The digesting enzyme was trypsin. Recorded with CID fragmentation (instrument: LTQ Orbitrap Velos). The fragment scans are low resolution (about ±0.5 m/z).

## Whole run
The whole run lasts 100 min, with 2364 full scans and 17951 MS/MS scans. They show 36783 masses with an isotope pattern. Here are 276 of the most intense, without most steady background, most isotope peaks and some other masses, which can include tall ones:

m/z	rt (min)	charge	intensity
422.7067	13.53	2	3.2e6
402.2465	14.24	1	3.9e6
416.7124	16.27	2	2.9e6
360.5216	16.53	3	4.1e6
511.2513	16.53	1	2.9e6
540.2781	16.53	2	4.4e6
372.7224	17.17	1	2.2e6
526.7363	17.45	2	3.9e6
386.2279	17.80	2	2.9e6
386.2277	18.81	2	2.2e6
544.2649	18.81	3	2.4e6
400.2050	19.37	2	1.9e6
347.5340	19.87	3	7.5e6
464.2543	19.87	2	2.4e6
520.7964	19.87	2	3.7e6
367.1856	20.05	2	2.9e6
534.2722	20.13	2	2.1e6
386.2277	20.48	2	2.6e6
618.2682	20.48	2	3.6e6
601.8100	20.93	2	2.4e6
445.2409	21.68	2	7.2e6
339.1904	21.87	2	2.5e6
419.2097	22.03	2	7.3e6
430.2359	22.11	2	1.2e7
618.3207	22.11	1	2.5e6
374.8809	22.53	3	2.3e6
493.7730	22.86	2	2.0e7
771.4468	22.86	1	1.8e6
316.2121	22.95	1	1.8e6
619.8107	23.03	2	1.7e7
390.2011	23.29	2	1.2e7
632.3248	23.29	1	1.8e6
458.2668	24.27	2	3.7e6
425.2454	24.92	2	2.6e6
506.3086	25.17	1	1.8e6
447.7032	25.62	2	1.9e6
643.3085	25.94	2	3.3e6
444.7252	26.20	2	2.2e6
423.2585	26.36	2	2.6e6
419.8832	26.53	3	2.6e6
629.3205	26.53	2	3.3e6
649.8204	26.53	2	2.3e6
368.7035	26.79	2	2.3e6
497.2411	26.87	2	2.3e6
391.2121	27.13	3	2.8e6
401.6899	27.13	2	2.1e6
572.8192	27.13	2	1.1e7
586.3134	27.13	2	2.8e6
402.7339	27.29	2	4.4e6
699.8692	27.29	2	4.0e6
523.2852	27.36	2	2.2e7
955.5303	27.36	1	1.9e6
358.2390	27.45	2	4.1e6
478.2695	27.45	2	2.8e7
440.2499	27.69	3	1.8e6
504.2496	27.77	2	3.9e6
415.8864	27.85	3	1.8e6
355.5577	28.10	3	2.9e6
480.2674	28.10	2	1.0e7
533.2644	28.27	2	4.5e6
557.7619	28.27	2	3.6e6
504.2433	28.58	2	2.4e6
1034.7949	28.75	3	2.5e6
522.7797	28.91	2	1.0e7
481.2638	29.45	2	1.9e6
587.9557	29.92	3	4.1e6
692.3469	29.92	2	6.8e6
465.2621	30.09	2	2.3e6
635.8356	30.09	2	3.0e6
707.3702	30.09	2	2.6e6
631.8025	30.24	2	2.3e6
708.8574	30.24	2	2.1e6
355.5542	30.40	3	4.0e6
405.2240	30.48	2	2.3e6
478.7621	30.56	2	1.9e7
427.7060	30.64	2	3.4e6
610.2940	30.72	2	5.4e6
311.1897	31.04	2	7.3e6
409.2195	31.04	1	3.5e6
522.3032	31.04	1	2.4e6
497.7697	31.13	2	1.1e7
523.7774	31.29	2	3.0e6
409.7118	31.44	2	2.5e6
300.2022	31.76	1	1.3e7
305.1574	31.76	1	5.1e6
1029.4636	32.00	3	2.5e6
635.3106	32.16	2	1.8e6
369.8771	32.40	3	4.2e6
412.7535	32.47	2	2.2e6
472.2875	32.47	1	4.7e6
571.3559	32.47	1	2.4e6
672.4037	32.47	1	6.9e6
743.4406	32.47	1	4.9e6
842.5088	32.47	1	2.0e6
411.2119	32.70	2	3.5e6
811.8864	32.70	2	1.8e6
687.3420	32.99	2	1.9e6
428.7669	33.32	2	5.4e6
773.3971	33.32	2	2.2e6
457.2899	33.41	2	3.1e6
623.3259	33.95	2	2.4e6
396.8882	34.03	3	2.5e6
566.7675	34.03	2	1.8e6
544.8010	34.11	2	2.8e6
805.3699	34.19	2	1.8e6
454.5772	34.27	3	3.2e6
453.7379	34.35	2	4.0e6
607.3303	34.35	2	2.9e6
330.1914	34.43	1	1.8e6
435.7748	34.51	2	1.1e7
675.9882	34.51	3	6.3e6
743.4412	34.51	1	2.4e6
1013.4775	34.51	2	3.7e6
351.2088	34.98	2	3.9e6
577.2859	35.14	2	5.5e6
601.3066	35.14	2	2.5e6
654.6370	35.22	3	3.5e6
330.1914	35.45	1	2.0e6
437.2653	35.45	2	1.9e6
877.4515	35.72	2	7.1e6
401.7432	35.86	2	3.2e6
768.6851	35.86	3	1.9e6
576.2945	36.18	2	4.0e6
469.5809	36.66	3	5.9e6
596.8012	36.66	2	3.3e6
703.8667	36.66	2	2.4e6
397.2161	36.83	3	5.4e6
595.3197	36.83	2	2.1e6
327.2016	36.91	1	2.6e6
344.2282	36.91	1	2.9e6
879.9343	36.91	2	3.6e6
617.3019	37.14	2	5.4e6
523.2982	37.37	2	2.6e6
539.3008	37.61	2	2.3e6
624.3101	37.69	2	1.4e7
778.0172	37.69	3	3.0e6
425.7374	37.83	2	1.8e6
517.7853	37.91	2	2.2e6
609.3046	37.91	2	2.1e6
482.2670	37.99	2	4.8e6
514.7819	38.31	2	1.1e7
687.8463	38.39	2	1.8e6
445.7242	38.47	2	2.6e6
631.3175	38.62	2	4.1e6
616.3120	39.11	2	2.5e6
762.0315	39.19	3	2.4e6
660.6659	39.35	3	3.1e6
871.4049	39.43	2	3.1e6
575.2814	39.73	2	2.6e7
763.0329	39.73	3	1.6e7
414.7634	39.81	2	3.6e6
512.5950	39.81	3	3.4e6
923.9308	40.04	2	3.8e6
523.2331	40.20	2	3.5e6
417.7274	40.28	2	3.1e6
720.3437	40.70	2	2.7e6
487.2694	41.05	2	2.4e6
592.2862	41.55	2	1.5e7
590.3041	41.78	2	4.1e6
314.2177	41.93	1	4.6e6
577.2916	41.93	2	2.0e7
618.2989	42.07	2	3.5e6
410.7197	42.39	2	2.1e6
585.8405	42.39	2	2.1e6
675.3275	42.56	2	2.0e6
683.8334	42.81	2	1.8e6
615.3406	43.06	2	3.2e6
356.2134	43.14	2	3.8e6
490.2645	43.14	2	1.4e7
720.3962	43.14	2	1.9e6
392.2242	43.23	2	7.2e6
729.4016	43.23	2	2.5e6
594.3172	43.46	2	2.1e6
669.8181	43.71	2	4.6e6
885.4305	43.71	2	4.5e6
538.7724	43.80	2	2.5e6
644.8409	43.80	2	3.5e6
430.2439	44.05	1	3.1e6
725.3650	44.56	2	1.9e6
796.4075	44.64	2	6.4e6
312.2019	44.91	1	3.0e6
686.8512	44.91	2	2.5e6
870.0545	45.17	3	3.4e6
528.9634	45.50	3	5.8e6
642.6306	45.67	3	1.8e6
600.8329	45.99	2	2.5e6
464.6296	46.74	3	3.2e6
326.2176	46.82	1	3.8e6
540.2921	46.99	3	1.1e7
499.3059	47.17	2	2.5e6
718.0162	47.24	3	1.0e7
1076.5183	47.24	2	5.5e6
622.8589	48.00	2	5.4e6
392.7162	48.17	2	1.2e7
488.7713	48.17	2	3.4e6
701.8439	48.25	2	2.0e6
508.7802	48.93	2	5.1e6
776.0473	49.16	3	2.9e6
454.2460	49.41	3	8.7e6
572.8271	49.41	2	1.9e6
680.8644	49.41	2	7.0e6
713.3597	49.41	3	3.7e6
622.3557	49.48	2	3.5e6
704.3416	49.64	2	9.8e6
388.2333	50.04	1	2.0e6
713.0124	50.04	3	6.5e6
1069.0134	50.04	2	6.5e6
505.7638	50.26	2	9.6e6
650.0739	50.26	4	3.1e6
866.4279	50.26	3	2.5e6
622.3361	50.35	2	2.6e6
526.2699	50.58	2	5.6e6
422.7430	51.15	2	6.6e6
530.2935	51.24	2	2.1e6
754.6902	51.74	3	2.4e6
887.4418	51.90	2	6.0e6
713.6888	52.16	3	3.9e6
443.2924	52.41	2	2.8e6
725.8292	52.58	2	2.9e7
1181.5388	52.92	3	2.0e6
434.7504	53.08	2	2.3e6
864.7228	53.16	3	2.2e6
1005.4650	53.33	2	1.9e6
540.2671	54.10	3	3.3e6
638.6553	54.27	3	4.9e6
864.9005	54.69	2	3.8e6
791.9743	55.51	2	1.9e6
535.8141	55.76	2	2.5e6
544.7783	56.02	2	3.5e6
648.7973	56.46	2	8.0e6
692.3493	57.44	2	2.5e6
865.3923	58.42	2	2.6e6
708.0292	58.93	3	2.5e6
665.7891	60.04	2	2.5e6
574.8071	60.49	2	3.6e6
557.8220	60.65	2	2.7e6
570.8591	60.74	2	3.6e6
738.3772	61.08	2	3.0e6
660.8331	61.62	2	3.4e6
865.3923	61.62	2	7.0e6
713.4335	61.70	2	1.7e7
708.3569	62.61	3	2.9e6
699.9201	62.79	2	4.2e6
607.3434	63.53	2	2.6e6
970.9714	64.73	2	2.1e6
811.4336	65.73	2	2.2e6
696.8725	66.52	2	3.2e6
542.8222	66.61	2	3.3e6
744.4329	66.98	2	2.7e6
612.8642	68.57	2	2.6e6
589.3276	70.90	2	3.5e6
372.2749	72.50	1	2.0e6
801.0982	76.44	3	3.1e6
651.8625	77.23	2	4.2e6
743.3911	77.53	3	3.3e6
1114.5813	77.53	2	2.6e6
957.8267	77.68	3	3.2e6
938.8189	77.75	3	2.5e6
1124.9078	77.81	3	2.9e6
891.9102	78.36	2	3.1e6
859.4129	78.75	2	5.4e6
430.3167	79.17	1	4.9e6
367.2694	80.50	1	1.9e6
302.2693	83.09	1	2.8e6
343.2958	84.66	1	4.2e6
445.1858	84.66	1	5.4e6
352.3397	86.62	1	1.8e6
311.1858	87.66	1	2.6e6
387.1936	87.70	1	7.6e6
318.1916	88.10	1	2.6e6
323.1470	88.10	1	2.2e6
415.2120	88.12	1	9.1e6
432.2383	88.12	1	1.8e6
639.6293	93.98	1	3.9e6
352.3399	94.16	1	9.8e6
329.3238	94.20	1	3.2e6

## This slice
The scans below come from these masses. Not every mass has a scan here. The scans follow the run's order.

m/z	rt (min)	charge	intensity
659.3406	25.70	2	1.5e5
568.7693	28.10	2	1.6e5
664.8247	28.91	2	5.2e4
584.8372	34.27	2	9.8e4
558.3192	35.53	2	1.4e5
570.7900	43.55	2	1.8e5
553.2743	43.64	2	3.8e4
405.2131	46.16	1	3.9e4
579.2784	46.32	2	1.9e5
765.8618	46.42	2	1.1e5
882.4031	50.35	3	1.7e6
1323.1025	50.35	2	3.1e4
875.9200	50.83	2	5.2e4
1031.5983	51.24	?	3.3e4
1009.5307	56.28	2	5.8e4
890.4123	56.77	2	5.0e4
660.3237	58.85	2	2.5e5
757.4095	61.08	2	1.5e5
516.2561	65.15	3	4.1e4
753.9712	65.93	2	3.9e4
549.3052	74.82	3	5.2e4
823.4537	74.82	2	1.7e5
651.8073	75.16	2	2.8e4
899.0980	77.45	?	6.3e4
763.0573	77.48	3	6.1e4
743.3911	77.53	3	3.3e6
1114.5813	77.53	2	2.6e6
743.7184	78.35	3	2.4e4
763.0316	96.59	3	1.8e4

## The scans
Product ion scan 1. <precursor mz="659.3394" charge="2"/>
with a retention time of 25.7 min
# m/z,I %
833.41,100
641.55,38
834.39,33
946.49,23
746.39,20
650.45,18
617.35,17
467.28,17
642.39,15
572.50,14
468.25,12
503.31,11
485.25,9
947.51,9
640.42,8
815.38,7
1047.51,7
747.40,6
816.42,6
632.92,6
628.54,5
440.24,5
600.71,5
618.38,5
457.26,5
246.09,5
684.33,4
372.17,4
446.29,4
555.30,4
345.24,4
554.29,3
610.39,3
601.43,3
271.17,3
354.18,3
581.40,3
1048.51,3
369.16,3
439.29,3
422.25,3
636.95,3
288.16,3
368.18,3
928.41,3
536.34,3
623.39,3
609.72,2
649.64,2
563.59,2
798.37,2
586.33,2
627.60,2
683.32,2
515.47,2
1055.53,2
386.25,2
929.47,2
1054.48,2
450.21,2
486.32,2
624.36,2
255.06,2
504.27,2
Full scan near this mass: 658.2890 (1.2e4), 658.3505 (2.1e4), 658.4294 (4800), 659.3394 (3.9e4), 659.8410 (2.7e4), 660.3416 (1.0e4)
Peak labels:
ion	m/z
y2	246.09
y3	345.24
y4	446.29
y5	503.31
y6	617.35
y7	746.39
y8	833.41
y9	946.49
y10	1047.51
b3	271.17
b4	372.17
b5	485.25
y9-H2O	928.41
b4-H2O	354.18
b5-H2O	467.28
b6-H2O	554.29
b6-NH3	555.30
b7-H2O	683.32
b7-NH3	684.33
b8-NH3	798.37
b11-H2O	1054.48
b11-NH3	1055.53
a5	457.26
y11-H2O 2+ or b6	572.50
precursor-H2O 2+	650.45
y5 iso1	504.27
y6 iso1	618.38
y7 iso1	747.40
y8 iso1	834.39
y9 iso1	947.51
y10 iso1	1048.51
Call: VGNTLSENGTVAR
Estimated confidence: confident

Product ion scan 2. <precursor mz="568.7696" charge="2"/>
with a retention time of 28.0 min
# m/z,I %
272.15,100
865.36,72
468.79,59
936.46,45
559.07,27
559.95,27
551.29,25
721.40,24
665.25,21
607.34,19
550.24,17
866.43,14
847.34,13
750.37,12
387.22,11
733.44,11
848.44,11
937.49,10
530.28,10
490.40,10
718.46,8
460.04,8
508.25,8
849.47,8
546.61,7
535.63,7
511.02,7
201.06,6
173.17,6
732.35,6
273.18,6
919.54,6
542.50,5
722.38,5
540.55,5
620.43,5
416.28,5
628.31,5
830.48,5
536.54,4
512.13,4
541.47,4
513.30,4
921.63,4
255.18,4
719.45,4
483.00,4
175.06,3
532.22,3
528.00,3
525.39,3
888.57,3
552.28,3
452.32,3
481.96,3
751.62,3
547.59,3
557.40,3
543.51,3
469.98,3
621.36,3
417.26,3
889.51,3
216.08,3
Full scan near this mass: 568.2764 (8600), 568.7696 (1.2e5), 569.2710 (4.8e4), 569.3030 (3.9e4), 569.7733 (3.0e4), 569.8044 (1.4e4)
Peak labels:
ion	m/z
y1	175.06
y2	272.15
y3	387.22
y4	550.24
y5	607.34
y6	721.40
y8	936.46
y8 2+	468.79
b2	201.06
b4	416.28
b5	530.28
b7	750.37
b8	865.36
y2-NH3	255.18
y4-H2O	532.22
b7-H2O	732.35
b7-NH3	733.44
b8-H2O	847.34
a2	173.17
b8 iso1	866.43
y8 iso1	937.49
Call: SISQNGYDPR
Estimated confidence: confident

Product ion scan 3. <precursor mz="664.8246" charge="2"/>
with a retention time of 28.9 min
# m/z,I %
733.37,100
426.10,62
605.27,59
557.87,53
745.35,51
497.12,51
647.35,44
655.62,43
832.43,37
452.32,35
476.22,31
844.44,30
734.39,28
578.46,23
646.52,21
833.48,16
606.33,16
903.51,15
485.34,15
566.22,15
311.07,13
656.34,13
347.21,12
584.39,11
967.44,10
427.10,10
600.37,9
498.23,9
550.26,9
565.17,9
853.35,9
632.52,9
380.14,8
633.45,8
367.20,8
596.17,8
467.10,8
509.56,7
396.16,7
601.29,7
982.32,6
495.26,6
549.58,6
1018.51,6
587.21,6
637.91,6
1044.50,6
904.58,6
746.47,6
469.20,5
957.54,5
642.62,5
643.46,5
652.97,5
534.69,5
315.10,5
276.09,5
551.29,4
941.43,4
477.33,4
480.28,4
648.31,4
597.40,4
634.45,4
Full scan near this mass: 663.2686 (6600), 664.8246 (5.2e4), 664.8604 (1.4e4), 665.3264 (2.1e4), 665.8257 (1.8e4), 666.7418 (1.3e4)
Peak labels:
ion	m/z
y2	276.09
y3	347.21
y4	476.22
y5	605.27
y6	733.37
y6 2+	367.20
y7	832.43
y8	903.51
y8 2+	452.32
y9	1018.51
b3	311.07
b4	426.10
b5	497.12
b6	596.17
b8	853.35
b9	982.32
y5-H2O	587.21
y11-H2O 2+	600.37
b5-NH3	480.28
a5	469.20
precursor-H2O 2+	655.62
b4 iso1	427.10
y4 iso1	477.33
b5 iso1	498.23
y5 iso1	606.33
y6 iso1	734.39
y7 iso1	833.48
y8 iso1	904.58
Call: (pyro)-QAQDAVKEEATR
Estimated confidence: confident

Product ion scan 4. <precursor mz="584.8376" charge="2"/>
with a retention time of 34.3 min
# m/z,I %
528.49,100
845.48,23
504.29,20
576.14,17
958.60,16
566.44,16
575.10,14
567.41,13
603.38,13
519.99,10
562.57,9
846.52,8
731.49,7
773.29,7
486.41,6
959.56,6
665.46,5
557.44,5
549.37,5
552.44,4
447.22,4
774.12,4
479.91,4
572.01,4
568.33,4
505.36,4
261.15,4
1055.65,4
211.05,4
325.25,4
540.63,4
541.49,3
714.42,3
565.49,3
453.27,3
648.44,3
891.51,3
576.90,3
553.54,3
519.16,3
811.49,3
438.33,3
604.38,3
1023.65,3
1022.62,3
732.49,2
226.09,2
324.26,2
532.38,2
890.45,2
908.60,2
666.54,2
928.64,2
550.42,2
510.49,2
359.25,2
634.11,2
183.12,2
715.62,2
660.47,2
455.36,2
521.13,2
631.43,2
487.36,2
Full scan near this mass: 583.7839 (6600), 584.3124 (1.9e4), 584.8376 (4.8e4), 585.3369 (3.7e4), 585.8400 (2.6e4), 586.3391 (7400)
Peak labels:
ion	m/z
y2	261.15
y4	447.22
y5	504.29
y6	603.38
y7	731.49
y8	845.48
y9	958.60
y10	1055.65
y10 2+	528.49
b3	324.26
b4	438.33
b5	566.44
b6	665.46
b9	908.60
b10	1022.62
y7-NH3	714.42
b5-NH3	549.37
b6-NH3	648.44
b9-NH3	891.51
a2	183.12
precursor-H2O 2+	576.14
y5 iso1	505.36
b5-NH3 iso1	550.42
y6 iso1	604.38
b6 iso1	666.54
y7 iso1	732.49
y8 iso1	846.52
y9 iso1	959.56
Call: LPLNQVGSVNK
Estimated confidence: confident

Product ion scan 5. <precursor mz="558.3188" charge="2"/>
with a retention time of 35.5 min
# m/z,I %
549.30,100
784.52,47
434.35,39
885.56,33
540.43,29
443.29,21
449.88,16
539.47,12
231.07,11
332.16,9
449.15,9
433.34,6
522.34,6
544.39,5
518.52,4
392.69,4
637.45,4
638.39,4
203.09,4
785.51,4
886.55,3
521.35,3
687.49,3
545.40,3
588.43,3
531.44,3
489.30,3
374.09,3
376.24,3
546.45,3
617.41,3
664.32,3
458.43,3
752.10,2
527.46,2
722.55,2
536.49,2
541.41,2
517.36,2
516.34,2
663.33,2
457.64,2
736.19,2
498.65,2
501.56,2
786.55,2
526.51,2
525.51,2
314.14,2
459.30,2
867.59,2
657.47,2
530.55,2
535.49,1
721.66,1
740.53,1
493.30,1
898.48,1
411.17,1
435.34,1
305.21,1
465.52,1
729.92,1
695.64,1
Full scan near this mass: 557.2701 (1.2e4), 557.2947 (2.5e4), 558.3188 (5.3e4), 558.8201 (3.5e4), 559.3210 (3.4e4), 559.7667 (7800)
Peak labels:
ion	m/z
y4	376.24
y5	489.30
y6	588.43
y7	687.49
y8	784.52
y9	885.56
y9 2+	443.29
b2	231.07
b3	332.16
y9-H2O 2+	434.35
b7-H2O	722.55
a2	203.09
precursor-H2O 2+	549.30
y8 iso1	785.51
y9 iso1	886.55
Call: TETPVVLAGTK
Estimated confidence: fairly confident

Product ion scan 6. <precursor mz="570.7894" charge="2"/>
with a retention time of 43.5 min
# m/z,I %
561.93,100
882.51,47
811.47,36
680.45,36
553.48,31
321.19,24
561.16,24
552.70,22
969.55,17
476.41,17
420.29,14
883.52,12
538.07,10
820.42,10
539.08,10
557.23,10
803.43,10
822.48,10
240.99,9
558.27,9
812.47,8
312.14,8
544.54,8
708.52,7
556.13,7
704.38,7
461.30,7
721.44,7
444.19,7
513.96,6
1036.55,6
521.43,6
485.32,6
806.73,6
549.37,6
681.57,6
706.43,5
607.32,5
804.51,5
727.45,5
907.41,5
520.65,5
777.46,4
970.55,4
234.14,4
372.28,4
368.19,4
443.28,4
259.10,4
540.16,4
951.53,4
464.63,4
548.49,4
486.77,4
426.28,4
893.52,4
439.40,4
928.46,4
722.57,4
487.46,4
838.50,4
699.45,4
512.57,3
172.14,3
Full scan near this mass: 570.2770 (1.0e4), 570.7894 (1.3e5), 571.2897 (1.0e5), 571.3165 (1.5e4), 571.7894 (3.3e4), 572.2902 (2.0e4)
Peak labels:
ion	m/z
y2	234.14
y3	321.19
y4	420.29
y6	680.45
y7	811.47
y8	882.51
y9	969.55
y9 2+	485.32
b2	172.14
b3	259.10
b5	461.30
b7	721.44
b8	820.42
b9	907.41
y5-H2O	549.37
y9-H2O	951.53
y9-H2O 2+	476.41
b3-H2O	240.99
b4-H2O	312.14
b5-H2O	443.28
b5-NH3	444.19
b6-NH3	557.23
b7-NH3	704.38
b8-NH3	803.43
precursor-H2O 2+	561.93
y6 iso1	681.57
b7 iso1	722.57
b8-NH3 iso1	804.51
y7 iso1	812.47
y8 iso1	883.52
y9 iso1	970.55
Call: NGSAMLFVSSK
Estimated confidence: confident

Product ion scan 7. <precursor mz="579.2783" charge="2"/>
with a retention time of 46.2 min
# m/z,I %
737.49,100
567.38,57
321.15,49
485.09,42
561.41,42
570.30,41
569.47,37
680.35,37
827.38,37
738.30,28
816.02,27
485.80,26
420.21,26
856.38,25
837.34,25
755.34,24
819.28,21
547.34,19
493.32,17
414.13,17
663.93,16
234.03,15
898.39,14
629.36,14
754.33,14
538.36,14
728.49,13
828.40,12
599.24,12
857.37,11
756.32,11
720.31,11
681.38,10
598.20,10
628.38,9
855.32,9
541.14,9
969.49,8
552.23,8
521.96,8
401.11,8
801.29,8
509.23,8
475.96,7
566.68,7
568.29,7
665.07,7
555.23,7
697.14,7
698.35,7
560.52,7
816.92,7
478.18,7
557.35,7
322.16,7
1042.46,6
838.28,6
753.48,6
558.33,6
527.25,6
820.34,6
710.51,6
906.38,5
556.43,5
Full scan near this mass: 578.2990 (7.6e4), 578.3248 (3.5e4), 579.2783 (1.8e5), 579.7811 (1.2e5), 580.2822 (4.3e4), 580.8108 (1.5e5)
Compared with scan 6, this peptide measures about 16.98 Da heavier. Recurring here: scan 6's y2, y3, y4 and y6. Moved by the same mass, divided by the ion's charge: that scan's b5 to 478.18, b7 to 738.30, b8 to 837.34, y9 2+ to 493.32.
Peak labels:
ion	m/z
y2	234.03
y3	321.15
y4	420.21
y5	567.38
y6	680.35
y7	827.38
y7 2+	414.13
y8	898.39
y9 2+	493.32
y10	1042.46
y10 2+	521.96
b5	478.18
b7	738.30
b8	837.34
b7-H2O	720.31
b8-H2O	819.28
b9-H2O	906.38
precursor-H2O 2+	570.30
y5 iso1	568.29
y6 iso1	681.38
y7 iso1	828.40
b8 iso1	838.28
Call: N(deam)GSAM(ox)LFVSSK
Estimated confidence: confident

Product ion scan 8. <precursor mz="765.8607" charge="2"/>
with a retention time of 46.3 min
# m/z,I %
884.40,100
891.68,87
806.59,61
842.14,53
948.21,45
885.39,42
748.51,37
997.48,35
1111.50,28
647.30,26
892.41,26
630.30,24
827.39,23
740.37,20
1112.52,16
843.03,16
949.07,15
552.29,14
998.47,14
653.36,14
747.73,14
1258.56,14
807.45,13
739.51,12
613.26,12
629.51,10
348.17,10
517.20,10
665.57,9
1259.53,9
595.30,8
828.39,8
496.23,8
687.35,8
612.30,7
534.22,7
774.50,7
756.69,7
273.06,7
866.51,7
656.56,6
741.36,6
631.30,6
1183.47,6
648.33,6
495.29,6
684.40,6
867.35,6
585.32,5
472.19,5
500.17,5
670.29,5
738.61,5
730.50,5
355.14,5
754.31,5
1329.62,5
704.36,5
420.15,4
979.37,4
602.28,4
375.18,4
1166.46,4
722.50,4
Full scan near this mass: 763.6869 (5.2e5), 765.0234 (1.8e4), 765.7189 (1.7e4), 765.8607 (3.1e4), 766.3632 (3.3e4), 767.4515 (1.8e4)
Peak labels:
ion	m/z
y3	348.17
y4	495.29
y5	552.29
y6	653.36
y7	740.37
y8	827.39
y9	884.40
y10	997.48
y11	1111.50
y12	1258.56
y13	1329.62
y13 2+	665.57
b3	273.06
b4	420.15
b6	647.30
b7	704.36
b10	979.37
b12	1183.47
y9-H2O	866.51
b5-NH3	517.20
b6-NH3	630.30
b7-NH3	687.35
b12-NH3	1166.46
b6-NH3 iso1	631.30
b6 iso1	648.33
y7 iso1	741.36
y8 iso1	828.39
y9 iso1	885.39
y10 iso1	998.47
y11 iso1	1112.52
y12 iso1	1259.53
Call: SNAFNLGSSTGFSNK
Estimated confidence: confident

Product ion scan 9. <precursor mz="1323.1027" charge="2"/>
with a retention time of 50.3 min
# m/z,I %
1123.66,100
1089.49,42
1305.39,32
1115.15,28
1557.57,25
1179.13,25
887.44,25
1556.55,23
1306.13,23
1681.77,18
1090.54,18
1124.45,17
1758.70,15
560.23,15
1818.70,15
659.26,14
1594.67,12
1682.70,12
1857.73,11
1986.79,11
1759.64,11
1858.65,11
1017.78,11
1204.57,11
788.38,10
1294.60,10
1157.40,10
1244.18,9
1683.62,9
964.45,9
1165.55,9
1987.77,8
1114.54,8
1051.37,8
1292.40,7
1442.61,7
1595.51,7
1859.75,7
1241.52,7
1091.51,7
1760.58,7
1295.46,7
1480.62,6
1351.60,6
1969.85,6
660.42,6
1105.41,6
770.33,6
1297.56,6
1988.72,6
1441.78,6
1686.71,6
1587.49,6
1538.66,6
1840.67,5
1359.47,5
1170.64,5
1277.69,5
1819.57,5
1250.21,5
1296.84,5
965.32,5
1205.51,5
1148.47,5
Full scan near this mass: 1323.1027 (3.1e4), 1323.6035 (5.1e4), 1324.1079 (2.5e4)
Peak labels:
ion	m/z
y5	560.23
y6	659.26
y7	788.38
y8	887.44
y10	1089.49
y11	1204.57
y12	1351.60
y13	1480.62
y14	1594.67
y15	1681.77
y16	1818.70
y20 2+	1123.66
y22 2+	1244.18
b9	964.45
b10	1051.37
b11	1165.55
b13	1441.78
b14	1556.55
b16	1758.70
b17	1857.73
b18	1986.79
y7-H2O	770.33
y20-H2O 2+	1114.54
b11-NH3	1148.47
b14-H2O	1538.66
b17-NH3	1840.67
b18-NH3	1969.85
b12 or y23 2+	1294.60
y6 iso1	660.42
b9 iso1	965.32
y10 iso1	1090.54
y11 iso1	1205.51
b14 iso1	1557.57
y14 iso1	1595.51
y15 iso1	1682.70
b16 iso1	1759.64
y16 iso1	1819.57
b17 iso1	1858.65
b18 iso1	1987.77
Call: GTLQPDNTHSNEFDSDVEVGDLQK
Estimated confidence: confident

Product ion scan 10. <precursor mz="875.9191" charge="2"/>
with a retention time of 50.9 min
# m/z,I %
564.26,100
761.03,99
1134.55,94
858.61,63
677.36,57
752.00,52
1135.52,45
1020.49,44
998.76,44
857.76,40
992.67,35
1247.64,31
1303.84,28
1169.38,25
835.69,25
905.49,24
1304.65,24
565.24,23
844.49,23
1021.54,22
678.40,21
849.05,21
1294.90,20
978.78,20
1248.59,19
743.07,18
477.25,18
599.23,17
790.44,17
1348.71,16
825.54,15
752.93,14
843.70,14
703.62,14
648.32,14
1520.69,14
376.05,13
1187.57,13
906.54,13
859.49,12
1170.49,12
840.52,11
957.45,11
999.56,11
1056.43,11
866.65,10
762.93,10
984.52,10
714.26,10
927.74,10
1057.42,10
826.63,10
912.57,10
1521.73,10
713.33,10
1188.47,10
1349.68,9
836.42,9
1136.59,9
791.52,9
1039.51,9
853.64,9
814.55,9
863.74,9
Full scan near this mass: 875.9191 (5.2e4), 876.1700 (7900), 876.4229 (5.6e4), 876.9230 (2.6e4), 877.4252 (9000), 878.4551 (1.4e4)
Peak labels:
ion	m/z
y4	477.25
y5	564.26
y6	677.36
y7	790.44
y8	905.49
y9	1020.49
y10	1134.55
y11	1247.64
y12	1348.71
y13 2+	703.62
y14	1520.69
y14 2+	761.03
y15 2+	825.54
b11	1187.57
y14-H2O 2+	752.00
b6-H2O	599.23
b7-H2O	713.33
b7-NH3	714.26
b10-H2O	1056.43
y5 iso1	565.24
y6 iso1	678.40
y7 iso1	791.52
y8 iso1	906.54
y9 iso1	1021.54
y10 iso1	1135.52
b11 iso1	1188.47
y11 iso1	1248.59
y12 iso1	1349.68
y14 iso1	1521.73
Call: TEN(deam)GTLNDDIISTTQK
Estimated confidence: fairly confident
Lower-ranked matches: TENGTLN(deam)DDIISTTQK (doubtful)
The site of the modification is ambiguous.

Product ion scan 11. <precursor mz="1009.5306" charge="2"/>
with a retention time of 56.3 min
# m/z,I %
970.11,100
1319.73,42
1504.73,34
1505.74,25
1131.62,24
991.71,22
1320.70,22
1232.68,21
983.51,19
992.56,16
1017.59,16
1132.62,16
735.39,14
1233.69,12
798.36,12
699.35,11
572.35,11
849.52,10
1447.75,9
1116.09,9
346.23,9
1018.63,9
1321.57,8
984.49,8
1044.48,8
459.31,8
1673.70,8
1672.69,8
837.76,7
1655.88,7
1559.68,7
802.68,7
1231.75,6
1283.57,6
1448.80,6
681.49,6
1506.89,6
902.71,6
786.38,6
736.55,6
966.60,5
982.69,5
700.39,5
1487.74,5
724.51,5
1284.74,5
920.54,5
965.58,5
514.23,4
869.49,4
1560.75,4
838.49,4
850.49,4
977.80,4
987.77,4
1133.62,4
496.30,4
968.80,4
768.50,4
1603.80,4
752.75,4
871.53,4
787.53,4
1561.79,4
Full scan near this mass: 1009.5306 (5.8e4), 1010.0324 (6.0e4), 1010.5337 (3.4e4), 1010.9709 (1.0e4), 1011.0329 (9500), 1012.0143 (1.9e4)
Peak labels:
ion	m/z
y3	346.23
y4	459.31
y5	572.35
y6	735.39
y7	849.52
y8	920.54
y9	1017.59
y10	1131.62
y11	1232.68
y12	1319.73
y13	1447.75
y13 2+	724.51
y14	1504.73
y15	1603.80
b5	514.23
b7	699.35
b8	786.38
b13	1283.57
b15	1559.68
y14-NH3	1487.74
b5-H2O	496.30
b7-H2O	681.49
b8-H2O	768.50
b9-H2O	869.49
b10-H2O	983.51
b16-NH3	1655.88
b7 iso1	700.39
y6 iso1	736.55
y7 iso1	850.49
y9 iso1	1018.63
y10 iso1	1132.62
y11 iso1	1233.69
b13 iso1	1284.74
y12 iso1	1320.70
y13 iso1	1448.80
y14 iso1	1505.74
b15 iso1	1560.75
Call: ITEAVGQSTNPANYLLAQK
Estimated confidence: confident

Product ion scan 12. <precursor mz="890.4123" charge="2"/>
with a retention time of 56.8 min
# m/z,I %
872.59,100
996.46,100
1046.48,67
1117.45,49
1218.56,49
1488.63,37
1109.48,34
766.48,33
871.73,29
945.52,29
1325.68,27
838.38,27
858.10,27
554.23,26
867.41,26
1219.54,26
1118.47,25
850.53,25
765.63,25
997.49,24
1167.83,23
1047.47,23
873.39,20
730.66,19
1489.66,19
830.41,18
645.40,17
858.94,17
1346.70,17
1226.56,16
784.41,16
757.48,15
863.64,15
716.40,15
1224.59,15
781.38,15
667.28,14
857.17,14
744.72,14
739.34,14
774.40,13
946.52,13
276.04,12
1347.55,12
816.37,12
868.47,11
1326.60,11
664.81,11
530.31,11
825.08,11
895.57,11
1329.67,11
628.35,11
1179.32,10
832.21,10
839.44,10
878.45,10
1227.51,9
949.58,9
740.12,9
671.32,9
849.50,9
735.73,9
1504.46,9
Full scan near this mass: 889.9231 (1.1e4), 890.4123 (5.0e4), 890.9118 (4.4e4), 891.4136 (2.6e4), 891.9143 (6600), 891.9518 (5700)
Peak labels:
ion	m/z
y4	530.31
y5	645.40
y6	716.40
y7	830.41
y8	945.52
y9	1046.48
y10	1117.45
y11	1218.56
y15 2+	825.08
y5-NH3	628.35
y12-H2O	1329.67
y14-H2O 2+	766.48
y8 iso1	946.52
y9 iso1	1047.47
y11 iso1	1219.54
Call: MVAMQ(deam)TATDNADELLR
Estimated confidence: tentative
Lower-ranked matches: MVAMQTATDNADELLR with an M+1 precursor (doubtful)

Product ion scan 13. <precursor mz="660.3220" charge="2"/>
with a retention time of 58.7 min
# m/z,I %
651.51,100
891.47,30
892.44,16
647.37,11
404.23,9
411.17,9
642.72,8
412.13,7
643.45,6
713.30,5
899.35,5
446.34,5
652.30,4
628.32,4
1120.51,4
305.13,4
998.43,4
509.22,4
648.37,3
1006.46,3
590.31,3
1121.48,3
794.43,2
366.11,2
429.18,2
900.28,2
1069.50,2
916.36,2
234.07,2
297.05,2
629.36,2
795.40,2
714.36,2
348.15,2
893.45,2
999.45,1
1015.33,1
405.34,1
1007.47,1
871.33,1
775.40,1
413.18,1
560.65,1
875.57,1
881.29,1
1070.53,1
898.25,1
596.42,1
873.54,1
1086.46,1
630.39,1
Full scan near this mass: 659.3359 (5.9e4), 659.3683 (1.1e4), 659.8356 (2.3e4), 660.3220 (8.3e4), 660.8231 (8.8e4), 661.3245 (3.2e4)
Peak labels:
ion	m/z
y2	234.07
y3	305.13
y4	404.23
y5	590.31
y6	647.37
y7	794.43
y8	891.47
y8 2+	446.34
y9	1006.46
y10	1120.51
b4	429.18
b8	916.36
b10	1086.46
b4-H2O	411.17
b5-NH3	509.22
b7-NH3	713.30
b8-NH3	899.35
b9-NH3	998.43
b10-NH3	1069.50
precursor-H2O 2+	651.51
y4 iso1	405.34
y6 iso1	648.37
b7-NH3 iso1	714.36
y7 iso1	795.40
y8 iso1	892.44
b8-NH3 iso1	900.28
b9-NH3 iso1	999.45
y9 iso1	1007.47
b10-NH3 iso1	1070.53
y10 iso1	1121.48
Call: QANDPFGWVASK
Estimated confidence: confident

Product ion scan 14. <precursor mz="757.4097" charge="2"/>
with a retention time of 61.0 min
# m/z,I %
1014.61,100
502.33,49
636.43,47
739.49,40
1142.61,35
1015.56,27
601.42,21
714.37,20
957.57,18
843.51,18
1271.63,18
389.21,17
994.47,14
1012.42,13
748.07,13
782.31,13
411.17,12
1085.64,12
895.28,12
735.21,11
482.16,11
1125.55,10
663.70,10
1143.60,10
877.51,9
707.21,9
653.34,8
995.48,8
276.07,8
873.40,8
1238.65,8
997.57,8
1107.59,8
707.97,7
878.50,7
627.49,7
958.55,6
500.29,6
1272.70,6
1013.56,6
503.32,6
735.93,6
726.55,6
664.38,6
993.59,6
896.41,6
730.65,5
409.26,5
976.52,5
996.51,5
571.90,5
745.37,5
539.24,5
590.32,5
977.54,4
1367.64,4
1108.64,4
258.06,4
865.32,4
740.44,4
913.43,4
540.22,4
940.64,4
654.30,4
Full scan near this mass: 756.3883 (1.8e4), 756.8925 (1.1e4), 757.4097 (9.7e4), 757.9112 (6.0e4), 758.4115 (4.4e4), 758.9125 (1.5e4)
Peak labels:
ion	m/z
y2	276.07
y3	389.21
y4	502.33
y5	601.42
y6	714.37
y7	843.51
y8	957.57
y9	1014.61
y10	1085.64
y11	1142.61
y11 2+	571.90
y12	1271.63
y12 2+	636.43
b5	500.29
b9	913.43
b10	1012.42
b11	1125.55
b12	1238.65
y2-H2O	258.06
y9-NH3	997.57
b4-H2O	411.17
b5-H2O	482.16
b6-H2O	539.24
b7-H2O	653.34
b8-H2O	782.31
b10-H2O	994.47
b11-H2O	1107.59
y4 iso1	503.32
y8 iso1	958.55
b10 iso1	1013.56
y9 iso1	1015.56
y11 iso1	1143.60
y12 iso1	1272.70
Call: EIEGAGNELVLLEK
Estimated confidence: confident

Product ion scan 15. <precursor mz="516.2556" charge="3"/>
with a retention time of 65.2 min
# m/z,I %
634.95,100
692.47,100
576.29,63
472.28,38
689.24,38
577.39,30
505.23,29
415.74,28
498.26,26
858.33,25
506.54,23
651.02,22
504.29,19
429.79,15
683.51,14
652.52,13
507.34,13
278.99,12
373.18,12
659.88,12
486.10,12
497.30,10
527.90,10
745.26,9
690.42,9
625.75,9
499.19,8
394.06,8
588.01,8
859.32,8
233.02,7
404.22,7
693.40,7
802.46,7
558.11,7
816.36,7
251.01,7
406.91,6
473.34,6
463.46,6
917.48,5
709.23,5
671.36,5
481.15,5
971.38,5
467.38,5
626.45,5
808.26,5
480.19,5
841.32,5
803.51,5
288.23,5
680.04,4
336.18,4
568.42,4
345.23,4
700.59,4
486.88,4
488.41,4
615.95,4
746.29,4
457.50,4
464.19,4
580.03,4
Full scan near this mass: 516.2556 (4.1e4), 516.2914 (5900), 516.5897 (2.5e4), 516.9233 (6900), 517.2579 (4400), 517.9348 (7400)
Peak labels:
ion	m/z
y3	404.22
y4	505.23
y5	576.29
y6	689.24
y6 2+	345.23
y7	802.46
y8	917.48
y9 2+	527.90
y11 2+	634.95
y12 2+	692.47
b2	278.99
b3	394.06
b6	745.26
b6 2+	373.18
b7	858.33
b7 2+	429.79
b8	971.38
b8 2+	486.10
y6-H2O	671.36
y11-H2O 2+	625.75
y12-H2O 2+	683.51
a2	251.01
y6 iso1	690.42
b6 iso1	746.29
y7 iso1	803.51
b7 iso1	859.32
Call: YDDVHDIIATAWK
Estimated confidence: confident

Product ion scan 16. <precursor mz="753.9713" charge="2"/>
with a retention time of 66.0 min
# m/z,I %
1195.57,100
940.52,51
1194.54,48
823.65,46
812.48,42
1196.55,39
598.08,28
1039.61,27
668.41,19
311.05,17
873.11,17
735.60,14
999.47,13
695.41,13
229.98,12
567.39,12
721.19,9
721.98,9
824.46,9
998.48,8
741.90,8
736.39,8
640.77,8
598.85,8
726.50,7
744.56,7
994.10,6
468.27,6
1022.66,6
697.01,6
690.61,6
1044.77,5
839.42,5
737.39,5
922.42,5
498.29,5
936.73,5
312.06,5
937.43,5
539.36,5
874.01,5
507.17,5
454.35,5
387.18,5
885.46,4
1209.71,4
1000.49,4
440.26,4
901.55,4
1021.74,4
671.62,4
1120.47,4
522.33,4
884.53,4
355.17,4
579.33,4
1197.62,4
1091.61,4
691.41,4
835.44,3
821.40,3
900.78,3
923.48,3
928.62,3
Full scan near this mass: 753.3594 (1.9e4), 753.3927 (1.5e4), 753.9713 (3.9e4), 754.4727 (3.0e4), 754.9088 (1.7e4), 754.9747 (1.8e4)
Peak labels:
ion	m/z
y3	387.18
y6	668.41
y8	812.48
y9	940.52
y10	1039.61
y12	1209.71
b4	355.17
b5	468.27
b6	567.39
b7	695.41
b9	839.42
y10-NH3	1022.66
b9-H2O	821.40
a5	440.26
a6	539.36
Call: LLAGLVQGSPALLVR
Estimated confidence: confident

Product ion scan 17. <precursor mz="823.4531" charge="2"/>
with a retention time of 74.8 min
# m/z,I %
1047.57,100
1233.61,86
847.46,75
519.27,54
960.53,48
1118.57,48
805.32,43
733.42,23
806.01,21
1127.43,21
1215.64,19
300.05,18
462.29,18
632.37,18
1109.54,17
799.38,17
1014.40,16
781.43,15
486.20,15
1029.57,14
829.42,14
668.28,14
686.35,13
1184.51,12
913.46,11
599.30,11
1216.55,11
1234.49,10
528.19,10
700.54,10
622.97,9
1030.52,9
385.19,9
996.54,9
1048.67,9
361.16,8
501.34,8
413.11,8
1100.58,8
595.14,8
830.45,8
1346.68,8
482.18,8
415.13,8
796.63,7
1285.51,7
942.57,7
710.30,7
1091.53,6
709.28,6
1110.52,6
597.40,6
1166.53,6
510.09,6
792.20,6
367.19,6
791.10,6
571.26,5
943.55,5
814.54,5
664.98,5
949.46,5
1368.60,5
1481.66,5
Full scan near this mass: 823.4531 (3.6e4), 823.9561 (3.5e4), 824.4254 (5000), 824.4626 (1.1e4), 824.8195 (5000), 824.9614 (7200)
Peak labels:
ion	m/z
y3	361.16
y4	462.29
y5	519.27
y6	632.37
y7	733.42
y8	847.46
y9	960.53
y10	1047.57
y11	1118.57
y12	1233.61
y13	1346.68
y14 2+	709.28
b3	300.05
b4	413.11
b5	528.19
b6	599.30
b7	686.35
b8	799.38
b9	913.46
b10	1014.40
b11	1127.43
b12	1184.51
b13	1285.51
y5-H2O	501.34
y8-H2O	829.42
y9-H2O	942.57
y10-H2O	1029.57
y11-H2O	1100.58
y12-H2O	1215.64
y13-H2O 2+	664.98
y14-H2O 2+	700.54
b5-H2O	510.09
b7-H2O	668.28
b8-H2O	781.43
b10-H2O	996.54
b11-H2O	1109.54
b12-H2O	1166.53
b14-H2O	1368.60
b15-H2O	1481.66
a4	385.19
a6	571.26
precursor-H2O 2+	814.54
y10 iso1	1048.67
y12-H2O iso1	1216.55
y12 iso1	1234.49
Call: IDAIDASLNTIGTTLK
Estimated confidence: confident

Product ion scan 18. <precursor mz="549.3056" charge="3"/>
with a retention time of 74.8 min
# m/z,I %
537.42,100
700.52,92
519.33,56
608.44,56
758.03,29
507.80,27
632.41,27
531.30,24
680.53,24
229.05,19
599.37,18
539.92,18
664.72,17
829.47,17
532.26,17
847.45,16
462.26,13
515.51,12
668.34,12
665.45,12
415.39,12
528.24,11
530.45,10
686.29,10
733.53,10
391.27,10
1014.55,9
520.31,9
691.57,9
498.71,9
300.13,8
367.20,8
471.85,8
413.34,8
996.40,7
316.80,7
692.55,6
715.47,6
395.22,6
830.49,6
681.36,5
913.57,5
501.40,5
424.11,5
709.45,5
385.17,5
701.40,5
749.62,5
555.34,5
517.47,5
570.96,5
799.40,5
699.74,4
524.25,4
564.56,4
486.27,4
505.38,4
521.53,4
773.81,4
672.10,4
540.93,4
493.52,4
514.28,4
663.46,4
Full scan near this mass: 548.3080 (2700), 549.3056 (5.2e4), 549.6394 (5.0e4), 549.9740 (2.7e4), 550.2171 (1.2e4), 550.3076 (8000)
The same neutral mass as scan 17, in a different charge state and at about the same time. Recurring here: scan 17's b9, b10, y4, y5, y6, y7, y8 and y14 2+.
Peak labels:
ion	m/z
y4	462.26
y5	519.33
y6	632.41
y6 2+	316.80
y7	733.53
y7 2+	367.20
y8	847.45
y10 2+	524.25
y14 2+	709.45
b2	229.05
b3	300.13
b4	413.34
b5	528.24
b6	599.37
b7	686.29
b8	799.40
b9	913.57
b10	1014.55
b10 2+	507.80
y7-H2O	715.47
y8-H2O	829.47
y8-H2O 2+	415.39
y10-H2O 2+	515.51
y12-H2O 2+	608.44
y14-H2O 2+	700.52
y15-H2O 2+	758.03
b4-H2O	395.22
b7-H2O	668.34
b8-H2O 2+	391.27
b10-H2O 2+	498.71
y5 iso1	520.31
y8-H2O iso1	830.49
Call: IDAIDASLNTIGTTLK
Estimated confidence: confident

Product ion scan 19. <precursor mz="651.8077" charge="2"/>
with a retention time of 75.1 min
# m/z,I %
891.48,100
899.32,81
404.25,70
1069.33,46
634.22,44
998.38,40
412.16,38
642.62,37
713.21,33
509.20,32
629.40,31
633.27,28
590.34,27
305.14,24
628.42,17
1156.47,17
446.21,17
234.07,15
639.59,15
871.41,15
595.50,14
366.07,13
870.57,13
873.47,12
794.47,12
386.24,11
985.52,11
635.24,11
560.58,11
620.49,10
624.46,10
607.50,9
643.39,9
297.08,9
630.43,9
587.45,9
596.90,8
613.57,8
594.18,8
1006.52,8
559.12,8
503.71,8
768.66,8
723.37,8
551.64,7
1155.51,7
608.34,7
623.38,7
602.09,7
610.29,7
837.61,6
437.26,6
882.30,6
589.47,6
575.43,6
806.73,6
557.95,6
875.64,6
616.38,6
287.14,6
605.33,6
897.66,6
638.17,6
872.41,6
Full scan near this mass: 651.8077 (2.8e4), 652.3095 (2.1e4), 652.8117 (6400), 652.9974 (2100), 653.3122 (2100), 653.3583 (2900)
Relative to scan 13, the neutral mass is about 17.03 Da lighter. The peaks in common include scan 13's y2, y3, y4, y5, y7, y8, y8 2+ and y9. Shifted by that mass: scan 13's b4 to 412.16, b8 to 899.32, b10 to 1069.33.
Peak labels:
ion	m/z
y2	234.07
y3	305.14
y4	404.25
y5	590.34
y7	794.47
y8	891.48
y8 2+	446.21
y9	1006.52
y9 2+	503.71
b3	297.08
b4	412.16
b5	509.20
b7	713.21
b8	899.32
b9	998.38
b10	1069.33
b11	1156.47
y3-H2O	287.14
y4-H2O	386.24
y8-H2O	873.47
y8-H2O 2+	437.26
y11-H2O 2+	587.45
b6-H2O	638.17
b8-NH3	882.30
precursor-H2O 2+	642.62
Call: (pyro)-QANDPFGWVASK
Estimated confidence: confident

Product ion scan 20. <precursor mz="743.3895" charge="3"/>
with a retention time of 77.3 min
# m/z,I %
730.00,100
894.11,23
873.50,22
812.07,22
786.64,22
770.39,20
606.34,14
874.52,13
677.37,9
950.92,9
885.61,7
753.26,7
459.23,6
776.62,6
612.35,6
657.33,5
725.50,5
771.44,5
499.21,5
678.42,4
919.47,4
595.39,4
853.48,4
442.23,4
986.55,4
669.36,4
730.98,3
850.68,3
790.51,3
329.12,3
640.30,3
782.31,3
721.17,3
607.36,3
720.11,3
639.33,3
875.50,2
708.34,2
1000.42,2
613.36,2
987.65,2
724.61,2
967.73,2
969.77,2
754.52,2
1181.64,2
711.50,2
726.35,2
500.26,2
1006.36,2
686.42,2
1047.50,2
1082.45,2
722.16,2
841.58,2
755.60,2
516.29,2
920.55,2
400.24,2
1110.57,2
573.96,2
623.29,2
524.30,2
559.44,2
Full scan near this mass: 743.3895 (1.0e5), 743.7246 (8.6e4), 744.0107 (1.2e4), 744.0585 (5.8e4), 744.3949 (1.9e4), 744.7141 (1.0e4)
Peak labels:
ion	m/z
y5	459.23
y6	606.34
y7	677.37
y8	790.51
y9	919.47
y10	1047.50
y14 2+	730.00
y15 2+	786.64
y16 2+	850.68
y17 2+	894.11
y18 2+	950.92
b3	329.12
b6	657.33
b7	770.39
b11	1181.64
b15 2+	812.07
b6-H2O	639.33
b6-NH3	640.30
y6 iso1	607.36
y7 iso1	678.42
b7 iso1	771.44
y9 iso1	920.55
Call: DNVISQIPSQVQELAFPGSAK
Estimated confidence: confident

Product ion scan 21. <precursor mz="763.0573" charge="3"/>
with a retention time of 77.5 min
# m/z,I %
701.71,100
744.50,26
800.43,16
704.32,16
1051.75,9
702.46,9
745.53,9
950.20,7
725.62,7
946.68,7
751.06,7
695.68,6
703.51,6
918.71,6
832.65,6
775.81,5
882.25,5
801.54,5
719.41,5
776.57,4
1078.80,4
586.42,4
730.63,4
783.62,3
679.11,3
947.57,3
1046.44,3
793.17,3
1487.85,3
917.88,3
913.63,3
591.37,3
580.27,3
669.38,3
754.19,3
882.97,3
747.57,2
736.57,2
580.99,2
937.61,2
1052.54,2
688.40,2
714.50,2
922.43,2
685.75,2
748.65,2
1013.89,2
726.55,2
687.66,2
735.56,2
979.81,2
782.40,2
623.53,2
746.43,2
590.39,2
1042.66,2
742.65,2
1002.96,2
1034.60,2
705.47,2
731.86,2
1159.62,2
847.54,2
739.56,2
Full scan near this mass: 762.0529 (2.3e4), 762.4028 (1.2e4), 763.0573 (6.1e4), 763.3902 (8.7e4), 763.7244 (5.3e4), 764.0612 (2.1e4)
Peak labels:
ion	m/z
y7	800.43
y8	913.63
b6	590.39
b10	1046.44
b11	1159.62
b14	1487.85
b14 2+	744.50
y7-H2O	782.40
y7 iso1	801.54
Call: NFLAGSQDNVISQIPSQVQEL
Estimated confidence: fairly confident

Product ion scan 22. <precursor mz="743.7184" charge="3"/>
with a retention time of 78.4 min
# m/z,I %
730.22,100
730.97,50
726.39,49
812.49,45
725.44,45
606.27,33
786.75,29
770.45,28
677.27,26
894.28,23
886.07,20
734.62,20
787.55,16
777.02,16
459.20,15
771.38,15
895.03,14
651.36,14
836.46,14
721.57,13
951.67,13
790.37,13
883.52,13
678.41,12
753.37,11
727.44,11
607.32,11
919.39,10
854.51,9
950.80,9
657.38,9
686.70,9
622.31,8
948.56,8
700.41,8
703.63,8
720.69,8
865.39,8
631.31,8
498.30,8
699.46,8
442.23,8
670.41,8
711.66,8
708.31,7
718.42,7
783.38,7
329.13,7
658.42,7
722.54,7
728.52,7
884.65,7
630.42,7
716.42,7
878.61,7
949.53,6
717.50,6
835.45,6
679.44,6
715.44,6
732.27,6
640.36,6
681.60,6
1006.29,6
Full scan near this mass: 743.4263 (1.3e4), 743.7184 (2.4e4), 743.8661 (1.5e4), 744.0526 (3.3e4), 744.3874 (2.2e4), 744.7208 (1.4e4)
Peak labels:
ion	m/z
y5	459.20
y6	606.27
y7	677.27
y8	790.37
y9	919.39
y14 2+	730.22
y15 2+	786.75
y17 2+	894.28
b3	329.13
b6	657.38
b7	770.45
b14 2+	777.02
b15 2+	812.49
b7-NH3	753.37
y6 iso1	607.32
y7 iso1	678.41
b7 iso1	771.38
Call: DNVISQIPSQVQ(deam)ELAFPGSAK
Estimated confidence: tentative
Lower-ranked matches: DNVISQIPSQ(deam)VQELAFPGSAK (doubtful); DNVISQ(deam)IPSQVQELAFPGSAK (doubtful)
The site of the modification is ambiguous.

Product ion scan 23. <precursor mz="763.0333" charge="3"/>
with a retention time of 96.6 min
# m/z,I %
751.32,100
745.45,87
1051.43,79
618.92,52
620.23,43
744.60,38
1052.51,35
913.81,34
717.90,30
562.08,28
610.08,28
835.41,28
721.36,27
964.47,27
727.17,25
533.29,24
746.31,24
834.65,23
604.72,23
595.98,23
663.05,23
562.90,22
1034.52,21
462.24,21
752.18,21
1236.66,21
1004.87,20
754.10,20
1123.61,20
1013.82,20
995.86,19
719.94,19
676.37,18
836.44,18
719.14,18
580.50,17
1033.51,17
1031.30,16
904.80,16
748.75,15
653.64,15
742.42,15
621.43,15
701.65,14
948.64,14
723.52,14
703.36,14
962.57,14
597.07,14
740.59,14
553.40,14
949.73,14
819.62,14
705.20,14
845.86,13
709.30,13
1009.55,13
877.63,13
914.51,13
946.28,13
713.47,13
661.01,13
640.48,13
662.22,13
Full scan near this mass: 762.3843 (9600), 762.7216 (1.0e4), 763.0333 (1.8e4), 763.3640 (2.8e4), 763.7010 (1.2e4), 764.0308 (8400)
Peak labels:
ion	m/z
y7	835.41
y8	964.47
y15 2+	913.81
b4	462.24
b9 2+	553.40
b12 2+	727.17
y6-NH3	703.36
b12-H2O 2+	717.90
y7 iso1	836.44
Call: M(ox)AKDLNRLFSMEDIQM(ox)ANK
Estimated confidence: tentative

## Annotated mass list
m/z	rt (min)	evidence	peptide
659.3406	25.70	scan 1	VGNTLSENGTVAR
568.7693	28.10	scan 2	SISQNGYDPR
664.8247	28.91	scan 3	(pyro)-QAQDAVKEEATR
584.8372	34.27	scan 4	LPLNQVGSVNK
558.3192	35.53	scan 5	TETPVVLAGTK
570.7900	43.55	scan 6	NGSAMLFVSSK
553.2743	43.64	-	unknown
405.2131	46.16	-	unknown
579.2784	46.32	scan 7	N(deam)GSAM(ox)LFVSSK
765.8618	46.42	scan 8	SNAFNLGSSTGFSNK
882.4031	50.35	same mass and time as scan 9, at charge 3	GTLQPDNTHSNEFDSDVEVGDLQK
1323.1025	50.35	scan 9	GTLQPDNTHSNEFDSDVEVGDLQK
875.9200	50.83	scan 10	TEN(deam)GTLNDDIISTTQK (site uncertain)
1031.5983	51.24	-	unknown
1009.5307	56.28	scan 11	ITEAVGQSTNPANYLLAQK
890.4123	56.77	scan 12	MVAMQ(deam)TATDNADELLR (only a guess)
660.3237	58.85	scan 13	QANDPFGWVASK
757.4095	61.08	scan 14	EIEGAGNELVLLEK
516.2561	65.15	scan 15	YDDVHDIIATAWK
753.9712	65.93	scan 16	LLAGLVQGSPALLVR
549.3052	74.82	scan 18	IDAIDASLNTIGTTLK
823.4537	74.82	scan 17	IDAIDASLNTIGTTLK
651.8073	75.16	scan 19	(pyro)-QANDPFGWVASK
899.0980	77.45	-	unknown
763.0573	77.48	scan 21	NFLAGSQDNVISQIPSQVQEL
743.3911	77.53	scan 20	DNVISQIPSQVQELAFPGSAK
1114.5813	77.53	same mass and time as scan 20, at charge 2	DNVISQIPSQVQELAFPGSAK
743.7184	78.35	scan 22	DNVISQIPSQVQ(deam)ELAFPGSAK (site uncertain)
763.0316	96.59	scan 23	M(ox)AKDLNRLFSMEDIQM(ox)ANK (uncertain)